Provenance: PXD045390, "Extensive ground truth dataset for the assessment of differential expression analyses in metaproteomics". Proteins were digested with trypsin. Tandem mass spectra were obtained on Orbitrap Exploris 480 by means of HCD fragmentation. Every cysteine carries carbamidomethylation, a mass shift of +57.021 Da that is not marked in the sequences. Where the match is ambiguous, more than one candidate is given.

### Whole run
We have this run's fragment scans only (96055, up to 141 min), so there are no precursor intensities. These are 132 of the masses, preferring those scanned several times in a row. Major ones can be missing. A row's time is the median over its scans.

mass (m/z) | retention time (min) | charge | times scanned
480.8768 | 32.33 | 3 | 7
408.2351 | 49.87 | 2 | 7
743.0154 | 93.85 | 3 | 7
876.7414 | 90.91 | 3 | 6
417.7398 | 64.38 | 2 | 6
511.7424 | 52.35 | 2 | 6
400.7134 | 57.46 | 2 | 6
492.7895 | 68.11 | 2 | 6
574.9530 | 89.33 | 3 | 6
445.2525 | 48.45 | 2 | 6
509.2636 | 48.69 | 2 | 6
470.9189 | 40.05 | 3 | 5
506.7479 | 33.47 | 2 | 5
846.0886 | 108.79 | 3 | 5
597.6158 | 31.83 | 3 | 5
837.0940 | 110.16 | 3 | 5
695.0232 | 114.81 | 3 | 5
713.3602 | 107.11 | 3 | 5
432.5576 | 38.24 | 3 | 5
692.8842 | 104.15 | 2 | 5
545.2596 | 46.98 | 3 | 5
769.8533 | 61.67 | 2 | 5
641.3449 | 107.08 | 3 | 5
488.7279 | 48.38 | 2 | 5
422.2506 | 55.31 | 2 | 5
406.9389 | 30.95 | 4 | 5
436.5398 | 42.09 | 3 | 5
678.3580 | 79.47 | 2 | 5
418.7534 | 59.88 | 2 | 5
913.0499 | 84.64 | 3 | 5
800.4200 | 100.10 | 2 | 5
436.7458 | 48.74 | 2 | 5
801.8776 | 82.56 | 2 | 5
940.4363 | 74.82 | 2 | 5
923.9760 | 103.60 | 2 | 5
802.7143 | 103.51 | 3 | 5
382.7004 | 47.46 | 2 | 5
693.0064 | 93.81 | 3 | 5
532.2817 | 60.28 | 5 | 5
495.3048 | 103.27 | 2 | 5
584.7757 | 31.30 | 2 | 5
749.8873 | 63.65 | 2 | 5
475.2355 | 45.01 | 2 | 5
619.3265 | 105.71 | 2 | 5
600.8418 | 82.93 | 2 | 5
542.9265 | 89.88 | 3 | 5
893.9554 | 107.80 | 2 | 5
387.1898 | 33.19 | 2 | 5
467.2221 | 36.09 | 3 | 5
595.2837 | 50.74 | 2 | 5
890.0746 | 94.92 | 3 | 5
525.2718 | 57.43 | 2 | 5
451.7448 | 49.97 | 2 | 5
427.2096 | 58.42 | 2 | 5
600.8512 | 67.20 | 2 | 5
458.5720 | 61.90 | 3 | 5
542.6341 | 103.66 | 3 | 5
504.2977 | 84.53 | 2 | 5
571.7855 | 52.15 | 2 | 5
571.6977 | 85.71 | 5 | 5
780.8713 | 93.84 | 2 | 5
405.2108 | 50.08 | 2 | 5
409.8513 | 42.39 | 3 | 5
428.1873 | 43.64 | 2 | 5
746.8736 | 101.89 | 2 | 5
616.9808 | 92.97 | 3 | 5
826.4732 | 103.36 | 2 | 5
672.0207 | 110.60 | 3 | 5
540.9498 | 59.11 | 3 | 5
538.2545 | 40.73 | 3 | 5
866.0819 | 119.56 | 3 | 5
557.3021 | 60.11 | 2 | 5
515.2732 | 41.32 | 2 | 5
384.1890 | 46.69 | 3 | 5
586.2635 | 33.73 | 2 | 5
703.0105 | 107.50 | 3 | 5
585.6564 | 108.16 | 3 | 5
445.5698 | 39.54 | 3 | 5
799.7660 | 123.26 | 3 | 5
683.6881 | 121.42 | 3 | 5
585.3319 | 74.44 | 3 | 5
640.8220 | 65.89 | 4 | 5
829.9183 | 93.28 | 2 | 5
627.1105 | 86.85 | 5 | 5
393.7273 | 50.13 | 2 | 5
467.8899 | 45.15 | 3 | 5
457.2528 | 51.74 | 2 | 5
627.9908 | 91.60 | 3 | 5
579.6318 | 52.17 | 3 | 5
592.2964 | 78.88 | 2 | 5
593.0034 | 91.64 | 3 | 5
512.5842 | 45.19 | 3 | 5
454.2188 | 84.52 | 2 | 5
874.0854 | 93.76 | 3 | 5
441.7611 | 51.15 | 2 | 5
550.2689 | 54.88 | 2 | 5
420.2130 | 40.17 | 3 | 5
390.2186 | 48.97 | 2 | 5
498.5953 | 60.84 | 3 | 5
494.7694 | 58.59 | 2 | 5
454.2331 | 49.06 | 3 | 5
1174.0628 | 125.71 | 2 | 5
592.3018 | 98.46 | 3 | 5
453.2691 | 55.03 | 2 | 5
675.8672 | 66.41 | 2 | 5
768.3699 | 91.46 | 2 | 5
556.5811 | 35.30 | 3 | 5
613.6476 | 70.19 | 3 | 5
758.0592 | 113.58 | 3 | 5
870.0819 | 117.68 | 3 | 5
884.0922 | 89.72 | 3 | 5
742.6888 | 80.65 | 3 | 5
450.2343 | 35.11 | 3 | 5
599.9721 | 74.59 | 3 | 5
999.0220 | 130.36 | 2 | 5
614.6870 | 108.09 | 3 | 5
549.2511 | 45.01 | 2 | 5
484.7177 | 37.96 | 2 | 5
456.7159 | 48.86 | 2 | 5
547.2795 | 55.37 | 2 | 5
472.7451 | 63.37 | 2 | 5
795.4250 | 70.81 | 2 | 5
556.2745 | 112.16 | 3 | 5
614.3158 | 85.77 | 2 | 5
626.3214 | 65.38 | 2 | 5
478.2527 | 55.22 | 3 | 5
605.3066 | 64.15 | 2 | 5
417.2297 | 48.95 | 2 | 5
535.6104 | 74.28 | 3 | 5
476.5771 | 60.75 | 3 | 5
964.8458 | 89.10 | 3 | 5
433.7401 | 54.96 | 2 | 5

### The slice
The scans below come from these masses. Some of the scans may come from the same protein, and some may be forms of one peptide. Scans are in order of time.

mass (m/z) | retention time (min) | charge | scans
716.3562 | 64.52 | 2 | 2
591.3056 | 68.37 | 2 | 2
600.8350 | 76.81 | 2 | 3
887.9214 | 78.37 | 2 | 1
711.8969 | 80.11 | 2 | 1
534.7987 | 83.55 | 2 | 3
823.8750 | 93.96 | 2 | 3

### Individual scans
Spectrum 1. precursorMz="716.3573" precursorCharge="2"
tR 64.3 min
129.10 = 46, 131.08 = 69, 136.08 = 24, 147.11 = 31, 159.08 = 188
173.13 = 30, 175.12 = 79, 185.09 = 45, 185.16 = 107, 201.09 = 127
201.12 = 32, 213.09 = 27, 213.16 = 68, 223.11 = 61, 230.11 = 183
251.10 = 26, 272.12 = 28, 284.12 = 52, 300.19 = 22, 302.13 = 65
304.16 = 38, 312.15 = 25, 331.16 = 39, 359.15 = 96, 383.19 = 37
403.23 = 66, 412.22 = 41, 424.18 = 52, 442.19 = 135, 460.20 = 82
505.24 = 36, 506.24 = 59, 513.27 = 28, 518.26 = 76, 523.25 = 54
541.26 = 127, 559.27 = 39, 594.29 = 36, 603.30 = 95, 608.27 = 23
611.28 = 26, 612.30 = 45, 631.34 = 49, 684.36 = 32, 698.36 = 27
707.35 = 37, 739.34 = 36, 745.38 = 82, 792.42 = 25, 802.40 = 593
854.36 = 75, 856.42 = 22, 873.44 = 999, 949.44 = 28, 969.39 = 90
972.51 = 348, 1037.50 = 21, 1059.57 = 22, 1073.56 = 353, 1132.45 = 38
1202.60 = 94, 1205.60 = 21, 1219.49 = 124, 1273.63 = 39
Shortlist:
1. SAAETVAGNIDVER, 99%
From: non-specific protein-tyrosine kinase (PssP, Q1MD28, Rhizobium johnstonii)
Peak annotations: 131.08 a2, 159.08 b2, 173.13 int. TV-CO, 175.12 y1, 201.09 int. AE, 201.12 int. TV, 230.11 b3, 272.12 int. AAE, 284.12 int. AET-H2O, 302.13 int. AET, 304.16 y2, 331.16 a4, 359.15 b4, 403.23 y3, 442.19 b5-H2O, 460.20 b5, 518.26 y4, 541.26 b6-H2O, 559.27 b6, 612.30 b7-H2O, 631.34 y5, 707.35 parent-H2O 2+, 745.38 y6, 802.40 y7, 856.42 y8-NH3, 873.44 y8, 972.51 y9, 1073.56 y10, 1202.60 y11, 1273.63 y12

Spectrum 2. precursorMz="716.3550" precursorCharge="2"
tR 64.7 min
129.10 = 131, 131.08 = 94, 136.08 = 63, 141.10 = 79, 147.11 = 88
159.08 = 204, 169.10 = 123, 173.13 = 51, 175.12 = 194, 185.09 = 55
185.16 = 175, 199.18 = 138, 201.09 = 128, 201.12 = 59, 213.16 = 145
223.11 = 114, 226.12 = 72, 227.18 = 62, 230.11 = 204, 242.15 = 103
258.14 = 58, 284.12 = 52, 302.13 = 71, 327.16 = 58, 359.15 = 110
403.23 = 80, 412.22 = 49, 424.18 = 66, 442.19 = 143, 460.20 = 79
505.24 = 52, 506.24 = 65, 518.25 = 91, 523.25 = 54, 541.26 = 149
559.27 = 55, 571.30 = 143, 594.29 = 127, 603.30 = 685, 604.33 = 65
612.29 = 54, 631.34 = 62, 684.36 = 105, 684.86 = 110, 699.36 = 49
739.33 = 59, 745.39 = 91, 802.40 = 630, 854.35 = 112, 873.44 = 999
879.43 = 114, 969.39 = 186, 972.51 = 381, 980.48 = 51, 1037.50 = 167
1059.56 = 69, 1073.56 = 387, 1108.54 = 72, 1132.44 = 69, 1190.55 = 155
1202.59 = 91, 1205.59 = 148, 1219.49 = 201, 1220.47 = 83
Same precursor as scan 1 and at about the same time. Recurring here: scan 1's y4, y5, y6, y7, y8, y9, y10 and y11.
Shortlist:
1. SAAETVAGNIDVER, 99%
From: non-specific protein-tyrosine kinase (PssP, Q1MD28, Rhizobium johnstonii)
Peak annotations: 131.08 a2, 159.08 b2, 173.13 int. TV-CO, 175.12 y1, 201.09 int. AE, 201.12 int. TV, 230.11 b3, 284.12 int. AET-H2O, 302.13 int. AET, 359.15 b4, 403.23 y3, 442.19 b5-H2O, 460.20 b5, 518.25 y4, 541.26 b6-H2O, 559.27 b6, 612.29 b7-H2O, 631.34 y5, 745.39 y6, 802.40 y7, 873.44 y8, 972.51 y9, 1073.56 y10, 1202.59 y11

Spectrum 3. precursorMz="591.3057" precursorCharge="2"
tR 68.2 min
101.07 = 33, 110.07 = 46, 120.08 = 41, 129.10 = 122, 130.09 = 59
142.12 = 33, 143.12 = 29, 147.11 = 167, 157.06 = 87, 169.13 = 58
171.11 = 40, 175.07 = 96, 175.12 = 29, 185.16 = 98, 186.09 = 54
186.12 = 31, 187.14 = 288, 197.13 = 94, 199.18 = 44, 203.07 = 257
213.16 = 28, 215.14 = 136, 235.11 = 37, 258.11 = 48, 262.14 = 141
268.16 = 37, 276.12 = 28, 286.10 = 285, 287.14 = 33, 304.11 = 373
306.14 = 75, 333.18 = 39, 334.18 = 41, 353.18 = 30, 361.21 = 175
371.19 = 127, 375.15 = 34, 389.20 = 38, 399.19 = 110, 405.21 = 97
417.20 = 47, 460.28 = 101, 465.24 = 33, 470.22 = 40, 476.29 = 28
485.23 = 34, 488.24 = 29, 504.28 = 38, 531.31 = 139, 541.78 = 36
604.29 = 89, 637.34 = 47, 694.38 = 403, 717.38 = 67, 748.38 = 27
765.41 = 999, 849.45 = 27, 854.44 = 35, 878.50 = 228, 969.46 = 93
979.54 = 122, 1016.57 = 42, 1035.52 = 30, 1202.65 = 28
Shortlist:
1. SDTIAYAVVDK, 99%
From: non-specific protein-tyrosine kinase (PssP, Q1MD28, Rhizobium johnstonii)
Peak annotations: 129.10 y1-H2O, 130.09 y1-NH3, 143.12 int. AV-CO, 147.11 y1, 171.11 int. AV, 175.07 a2, 187.14 int. TI-CO, 197.13 int. TI-H2O, 203.07 b2, 215.14 int. TI, 235.11 int. AY, 262.14 y2, 276.12 a3, 286.10 b3-H2O, 304.11 b3, 306.14 int. AYA, 334.18 int. YAV, 361.21 y3, 389.20 a4, 399.19 b4-H2O, 405.21 int. AYAV, 417.20 b4, 460.28 y4, 470.22 b5-H2O, 488.24 b5, 531.31 y5, 694.38 y6, 748.38 y7-NH3, 765.41 y7, 878.50 y8, 979.54 y9

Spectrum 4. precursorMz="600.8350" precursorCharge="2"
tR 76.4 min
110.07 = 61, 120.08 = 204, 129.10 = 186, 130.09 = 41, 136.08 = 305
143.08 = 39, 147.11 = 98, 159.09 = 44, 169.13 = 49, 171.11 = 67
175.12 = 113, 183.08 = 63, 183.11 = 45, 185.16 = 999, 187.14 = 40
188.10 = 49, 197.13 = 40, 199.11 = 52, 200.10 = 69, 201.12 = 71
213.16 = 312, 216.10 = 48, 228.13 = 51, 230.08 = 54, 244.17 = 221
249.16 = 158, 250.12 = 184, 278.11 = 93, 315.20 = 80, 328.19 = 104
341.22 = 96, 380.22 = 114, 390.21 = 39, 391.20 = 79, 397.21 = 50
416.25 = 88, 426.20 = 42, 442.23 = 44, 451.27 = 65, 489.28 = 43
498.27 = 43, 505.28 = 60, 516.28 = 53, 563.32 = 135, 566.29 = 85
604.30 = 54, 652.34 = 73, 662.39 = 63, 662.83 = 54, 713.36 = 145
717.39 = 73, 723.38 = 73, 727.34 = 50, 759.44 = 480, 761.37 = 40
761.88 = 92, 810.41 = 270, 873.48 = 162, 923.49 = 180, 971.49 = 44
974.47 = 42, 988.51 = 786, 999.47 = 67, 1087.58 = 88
Shortlist:
1. LVDNPVFTAPK, 99%
From: non-specific protein-tyrosine kinase (PssP, Q1MD28, Rhizobium johnstonii)
Peak annotations: 120.08 Imm-F, 129.10 y1-H2O, 130.09 y1-NH3, 147.11 y1, 169.13 int. PV-CO, 185.16 a2, 197.13 int. PV, 213.16 b2, 230.08 int. DN, 244.17 y2, 315.20 y3, 328.19 b3, 380.22 y7 2+, 416.25 y4, 426.20 int. VDNP, 442.23 b4, 516.28 int. PVFTA, 563.32 y5, 662.39 y6, 759.44 y7, 873.48 y8, 971.49 y9-NH3, 988.51 y9, 1087.58 y10

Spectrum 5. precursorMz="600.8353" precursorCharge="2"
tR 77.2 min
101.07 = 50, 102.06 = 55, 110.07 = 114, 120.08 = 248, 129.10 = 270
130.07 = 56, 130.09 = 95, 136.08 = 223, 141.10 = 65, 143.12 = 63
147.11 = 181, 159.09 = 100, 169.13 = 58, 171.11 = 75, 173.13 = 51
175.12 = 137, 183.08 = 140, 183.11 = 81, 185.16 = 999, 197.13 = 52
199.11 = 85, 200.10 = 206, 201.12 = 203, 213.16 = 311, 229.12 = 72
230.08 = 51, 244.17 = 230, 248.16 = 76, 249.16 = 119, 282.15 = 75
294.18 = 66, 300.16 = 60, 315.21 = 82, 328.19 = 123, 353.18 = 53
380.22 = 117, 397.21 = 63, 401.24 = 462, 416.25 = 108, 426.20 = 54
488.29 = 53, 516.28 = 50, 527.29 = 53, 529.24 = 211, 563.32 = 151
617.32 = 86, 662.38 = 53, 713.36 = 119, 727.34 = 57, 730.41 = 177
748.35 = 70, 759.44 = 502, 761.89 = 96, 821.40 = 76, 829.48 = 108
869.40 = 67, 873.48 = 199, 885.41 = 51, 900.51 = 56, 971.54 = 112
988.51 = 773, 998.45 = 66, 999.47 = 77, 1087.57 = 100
The same precursor as scan 4. Shared peaks include scan 4's y3, y4, y5, y7, y7 2+, y8, y9 and y10.
Shortlist:
1. LVDNPVFTAPK, 99%
From: non-specific protein-tyrosine kinase (PssP, Q1MD28, Rhizobium johnstonii)
Peak annotations: 120.08 Imm-F, 129.10 y1-H2O, 130.09 y1-NH3, 147.11 y1, 169.13 int. PV-CO, 185.16 a2, 197.13 int. PV, 213.16 b2, 230.08 int. DN, 244.17 y2, 315.21 y3, 328.19 b3, 380.22 y7 2+, 416.25 y4, 426.20 int. VDNP, 516.28 int. PVFTA, 563.32 y5, 759.44 y7, 873.48 y8, 988.51 y9, 1087.57 y10

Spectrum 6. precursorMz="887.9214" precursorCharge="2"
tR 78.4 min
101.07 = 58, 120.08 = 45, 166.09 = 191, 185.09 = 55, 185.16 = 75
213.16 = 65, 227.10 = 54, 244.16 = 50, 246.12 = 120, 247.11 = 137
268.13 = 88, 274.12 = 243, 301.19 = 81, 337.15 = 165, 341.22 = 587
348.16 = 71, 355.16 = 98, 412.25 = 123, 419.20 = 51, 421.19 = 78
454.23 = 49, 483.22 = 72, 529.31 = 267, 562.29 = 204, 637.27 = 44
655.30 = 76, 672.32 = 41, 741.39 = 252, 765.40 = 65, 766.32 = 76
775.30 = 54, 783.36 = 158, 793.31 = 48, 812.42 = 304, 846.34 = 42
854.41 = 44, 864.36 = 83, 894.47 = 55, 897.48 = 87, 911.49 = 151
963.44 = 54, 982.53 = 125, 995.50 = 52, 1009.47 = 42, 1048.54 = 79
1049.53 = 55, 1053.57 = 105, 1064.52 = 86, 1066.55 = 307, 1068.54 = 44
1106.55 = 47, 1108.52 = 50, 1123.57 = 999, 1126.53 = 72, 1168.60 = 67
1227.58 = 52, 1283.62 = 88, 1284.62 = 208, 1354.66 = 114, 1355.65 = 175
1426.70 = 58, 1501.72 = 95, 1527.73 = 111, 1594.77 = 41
Shortlist:
1. SWFADDAAVAPDPERK, 99%
From: non-specific protein-tyrosine kinase (PssP, Q1MD28, Rhizobium johnstonii)
Peak annotations: 120.08 Imm-F, 246.12 a2, 274.12 b2, 421.19 b3, 529.31 y4, 741.39 y6, 775.30 b7-H2O, 793.31 b7, 812.42 y7, 846.34 b8-H2O, 864.36 b8, 894.47 y8-NH3, 911.49 y8, 982.53 y9, 1053.57 y10, 1168.60 y11, 1283.62 y12, 1354.66 y13, 1355.65 y13 isotope, 1501.72 y14
Likely interfering peptide: VIQAPQGAETAPSTSVPENSGLGQPPK (3+), giving 213.16 b2, 244.16 y2, 341.22 b3, 412.25 b4, 897.48 y9, 1066.55 b11, 1123.57 y11

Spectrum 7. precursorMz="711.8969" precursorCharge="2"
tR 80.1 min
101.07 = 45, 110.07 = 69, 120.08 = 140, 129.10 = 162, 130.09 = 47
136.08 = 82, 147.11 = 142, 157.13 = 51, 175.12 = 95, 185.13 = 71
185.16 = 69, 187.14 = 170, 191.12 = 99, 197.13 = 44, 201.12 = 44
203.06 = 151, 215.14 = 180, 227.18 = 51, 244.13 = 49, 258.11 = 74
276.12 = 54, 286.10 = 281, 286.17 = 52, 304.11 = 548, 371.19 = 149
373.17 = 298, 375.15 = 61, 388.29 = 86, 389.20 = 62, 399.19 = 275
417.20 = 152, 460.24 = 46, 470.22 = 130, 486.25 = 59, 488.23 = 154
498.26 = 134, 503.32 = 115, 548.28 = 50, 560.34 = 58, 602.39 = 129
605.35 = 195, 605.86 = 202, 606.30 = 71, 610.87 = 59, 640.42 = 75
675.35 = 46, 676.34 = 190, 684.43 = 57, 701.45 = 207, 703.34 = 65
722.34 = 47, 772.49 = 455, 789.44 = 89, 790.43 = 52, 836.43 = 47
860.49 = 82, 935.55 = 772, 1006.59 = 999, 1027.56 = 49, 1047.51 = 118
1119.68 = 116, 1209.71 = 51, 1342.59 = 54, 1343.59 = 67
Compared with scan 3, this peptide measures about 241.18 Da heavier. Recurring here: scan 3's b2, b3, b4, b5 and y1. Moved by the same mass: that scan's y2 to 503.32 (y4 here), y3 to 602.39 (y5 here), y4 to 701.45 (y6 here), y5 to 772.49 (y7 here), y6 to 935.55 (y8 here).
Shortlist:
1. SDTIAYAVVDKLK, 99%
From: non-specific protein-tyrosine kinase (PssP, Q1MD28, Rhizobium johnstonii)
Peak annotations: 129.10 y1-H2O, 130.09 y1-NH3, 136.08 Imm-Y, 147.11 y1, 157.13 int. IA-CO, 185.13 int. IA, 187.14 int. TI-CO, 197.13 int. TI-H2O, 203.06 b2, 215.14 int. TI, 244.13 int. DK, 276.12 a3, 286.10 b3-H2O, 286.17 int. TIA, 304.11 b3, 388.29 y3, 389.20 a4, 399.19 b4-H2O, 417.20 b4, 460.24 a5, 470.22 b5-H2O, 488.23 b5, 503.32 y4, 560.34 y10 2+, 602.39 y5, 610.87 y11 2+, 684.43 y6-NH3, 701.45 y6, 722.34 b7, 772.49 y7, 935.55 y8, 1006.59 y9, 1119.68 y10

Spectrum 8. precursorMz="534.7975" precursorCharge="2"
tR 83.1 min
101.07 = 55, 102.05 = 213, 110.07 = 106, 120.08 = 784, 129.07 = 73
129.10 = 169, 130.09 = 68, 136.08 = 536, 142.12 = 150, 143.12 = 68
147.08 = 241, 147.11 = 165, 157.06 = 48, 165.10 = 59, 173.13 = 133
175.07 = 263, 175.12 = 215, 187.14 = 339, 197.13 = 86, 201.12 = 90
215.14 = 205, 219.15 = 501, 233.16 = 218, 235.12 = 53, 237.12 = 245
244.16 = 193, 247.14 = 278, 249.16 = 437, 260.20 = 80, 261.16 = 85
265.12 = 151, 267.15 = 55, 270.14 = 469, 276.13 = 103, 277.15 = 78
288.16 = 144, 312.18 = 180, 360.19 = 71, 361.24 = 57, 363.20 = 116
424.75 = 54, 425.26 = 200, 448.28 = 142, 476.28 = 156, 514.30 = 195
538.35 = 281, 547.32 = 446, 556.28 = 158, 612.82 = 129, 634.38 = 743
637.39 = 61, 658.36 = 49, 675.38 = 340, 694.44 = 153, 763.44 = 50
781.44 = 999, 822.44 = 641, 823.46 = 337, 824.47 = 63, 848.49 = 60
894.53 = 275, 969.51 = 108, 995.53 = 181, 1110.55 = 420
Shortlist:
1. SSLFSVSTLK, 99%
From: non-specific protein-tyrosine kinase (PssP, Q1MD28, Rhizobium johnstonii)
Peak annotations: 120.08 Imm-F, 129.10 y1-H2O, 130.09 y1-NH3, 147.08 a2, 147.11 y1, 157.06 b2-H2O, 175.07 b2, 260.20 y2, 270.14 b3-H2O, 288.16 b3, 361.24 y3, 448.28 y4, 634.38 y6, 763.44 y7-H2O, 781.44 y7, 894.53 y8
Likely interfering peptide: ITYIDGDEGVLLHR (3+), giving 175.12 y1, 215.14 b2, 312.18 y2, 425.26 y3, 538.35 y4, 694.44 y6, 995.53 y9, 1110.55 y10

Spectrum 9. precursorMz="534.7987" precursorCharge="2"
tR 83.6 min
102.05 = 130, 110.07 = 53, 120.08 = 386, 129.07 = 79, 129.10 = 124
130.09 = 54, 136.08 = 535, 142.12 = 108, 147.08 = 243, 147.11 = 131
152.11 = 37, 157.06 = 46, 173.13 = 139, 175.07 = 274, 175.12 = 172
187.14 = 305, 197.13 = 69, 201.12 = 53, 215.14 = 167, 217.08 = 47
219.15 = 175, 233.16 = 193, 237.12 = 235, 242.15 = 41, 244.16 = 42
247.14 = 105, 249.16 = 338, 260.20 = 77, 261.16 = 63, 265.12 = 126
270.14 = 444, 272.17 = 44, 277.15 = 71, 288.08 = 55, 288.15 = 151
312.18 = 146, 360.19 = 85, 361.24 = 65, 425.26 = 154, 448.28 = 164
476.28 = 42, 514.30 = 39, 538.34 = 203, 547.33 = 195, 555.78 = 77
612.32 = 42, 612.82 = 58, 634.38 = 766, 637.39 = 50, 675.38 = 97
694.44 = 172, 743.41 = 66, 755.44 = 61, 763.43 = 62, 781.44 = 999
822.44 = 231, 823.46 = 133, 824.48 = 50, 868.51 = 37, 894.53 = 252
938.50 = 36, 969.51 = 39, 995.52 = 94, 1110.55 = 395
Same precursor as scan 8 and at about the same time. Shared peaks include scan 8's b3, y1, y2, y3, y4, y6, y7 and y8.
Shortlist:
1. SSLFSVSTLK, 99%
From: non-specific protein-tyrosine kinase (PssP, Q1MD28, Rhizobium johnstonii)
Peak annotations: 120.08 Imm-F, 129.10 y1-H2O, 130.09 y1-NH3, 147.08 a2, 147.11 y1, 157.06 b2-H2O, 173.13 int. SL-CO, 175.07 b2, 201.12 int. SL, 233.16 int. LF-CO, 260.20 y2, 261.16 int. LF, 270.14 b3-H2O, 288.15 b3, 361.24 y3, 448.28 y4, 634.38 y6, 763.43 y7-H2O, 781.44 y7, 894.53 y8
Likely interfering peptide: ITYIDGDEGVLLHR (3+), giving 175.12 y1, 215.14 b2, 312.18 y2, 425.26 y3, 538.34 y4, 694.44 y6, 938.50 y8, 995.52 y9, 1110.55 y10

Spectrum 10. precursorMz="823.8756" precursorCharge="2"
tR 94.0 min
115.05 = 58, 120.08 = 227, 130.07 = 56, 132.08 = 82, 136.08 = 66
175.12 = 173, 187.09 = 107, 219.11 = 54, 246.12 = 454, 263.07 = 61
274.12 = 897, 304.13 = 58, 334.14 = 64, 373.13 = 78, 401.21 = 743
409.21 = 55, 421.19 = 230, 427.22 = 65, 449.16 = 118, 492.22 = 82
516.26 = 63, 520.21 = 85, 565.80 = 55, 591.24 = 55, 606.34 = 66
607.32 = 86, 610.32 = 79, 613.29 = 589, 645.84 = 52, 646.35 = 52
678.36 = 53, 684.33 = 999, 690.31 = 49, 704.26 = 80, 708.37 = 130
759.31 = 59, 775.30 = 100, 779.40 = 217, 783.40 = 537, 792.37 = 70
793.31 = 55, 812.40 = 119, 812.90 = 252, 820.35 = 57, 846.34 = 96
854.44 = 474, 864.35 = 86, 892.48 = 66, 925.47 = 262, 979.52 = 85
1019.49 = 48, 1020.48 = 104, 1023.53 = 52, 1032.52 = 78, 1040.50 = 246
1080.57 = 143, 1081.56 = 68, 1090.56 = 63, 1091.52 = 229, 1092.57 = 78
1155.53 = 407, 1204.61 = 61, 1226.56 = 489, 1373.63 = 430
Compared with scan 6, this peptide measures about 128.09 Da lighter. The peaks in common include scan 6's b2, b3, b7 and b8. Shifted by that mass: that scan's y4 to 401.21 (y3 here), y6 to 613.29 (y5 here), y7 to 684.33 (y6 here), y8 to 783.40 (y7 here), y9 to 854.44 (y8 here).
Shortlist:
1. SWFADDAAVAPDPER, 99%
From: non-specific protein-tyrosine kinase (PssP, Q1MD28, Rhizobium johnstonii)
Peak annotations: 120.08 Imm-F, 175.12 y1, 219.11 int. FA, 246.12 a2, 274.12 b2, 334.14 int. FAD, 373.13 int. ADDA, 401.21 y3, 421.19 b3, 449.16 int. FADD, 492.22 b4, 613.29 y5, 684.33 y6, 704.26 b6-H2O, 775.30 b7-H2O, 783.40 y7, 793.31 b7, 846.34 b8-H2O, 854.44 y8, 864.35 b8, 925.47 y9, 1040.50 y10, 1155.53 y11, 1226.56 y12, 1373.63 y13

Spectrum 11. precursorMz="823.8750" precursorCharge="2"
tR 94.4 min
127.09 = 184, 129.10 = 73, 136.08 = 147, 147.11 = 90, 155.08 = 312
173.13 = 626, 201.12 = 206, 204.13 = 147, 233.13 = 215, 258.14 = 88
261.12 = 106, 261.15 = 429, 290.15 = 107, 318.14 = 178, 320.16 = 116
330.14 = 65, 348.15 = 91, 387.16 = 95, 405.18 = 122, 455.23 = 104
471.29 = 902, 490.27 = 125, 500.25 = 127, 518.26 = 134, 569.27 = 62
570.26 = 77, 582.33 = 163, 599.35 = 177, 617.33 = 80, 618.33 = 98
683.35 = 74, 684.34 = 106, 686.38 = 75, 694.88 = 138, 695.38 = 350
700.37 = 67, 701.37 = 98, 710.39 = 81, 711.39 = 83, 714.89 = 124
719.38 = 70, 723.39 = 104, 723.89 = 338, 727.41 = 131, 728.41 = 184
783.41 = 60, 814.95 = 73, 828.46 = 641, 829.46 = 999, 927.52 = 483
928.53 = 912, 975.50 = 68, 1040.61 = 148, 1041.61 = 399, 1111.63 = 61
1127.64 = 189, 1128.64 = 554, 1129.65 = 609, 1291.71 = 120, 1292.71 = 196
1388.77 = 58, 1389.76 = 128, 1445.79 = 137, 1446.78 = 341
Shortlist:
1. SWFADDAAVAPDPER, 60%
From: non-specific protein-tyrosine kinase (PssP, Q1MD28, Rhizobium johnstonii), if the peptide is right
Peak annotations: 569.27 y11-H2O 2+, 684.34 y6, 783.41 y7
Likely interfering peptide: SIGPYSLVTQQPLGGK (2+), giving 147.11 y1, 201.12 b2, 204.13 y2, 258.14 b3, 261.15 y3, 471.29 y5, 518.26 b5, 727.41 y7, 828.46 y8, 927.52 y9, 1040.61 y10, 1127.64 y11

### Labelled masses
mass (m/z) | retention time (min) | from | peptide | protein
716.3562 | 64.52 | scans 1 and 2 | SAAETVAGNIDVER | PssP
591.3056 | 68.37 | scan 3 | SDTIAYAVVDK | PssP
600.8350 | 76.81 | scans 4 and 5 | LVDNPVFTAPK | PssP
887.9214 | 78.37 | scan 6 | SWFADDAAVAPDPERK | PssP
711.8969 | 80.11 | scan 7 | SDTIAYAVVDKLK | PssP
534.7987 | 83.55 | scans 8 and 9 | SSLFSVSTLK | PssP
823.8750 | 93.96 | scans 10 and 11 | SWFADDAAVAPDPER | PssP

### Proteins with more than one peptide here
- Scans 1, 2, 3, 4, 5, 6, 7, 8, 9 and 10: 7 peptides of non-specific protein-tyrosine kinase (PssP, Q1MD28, Rhizobium johnstonii). These scans cover residues 103-136, 143-158 and 161-174 of its 758 residues. Scan 11 may belong here too.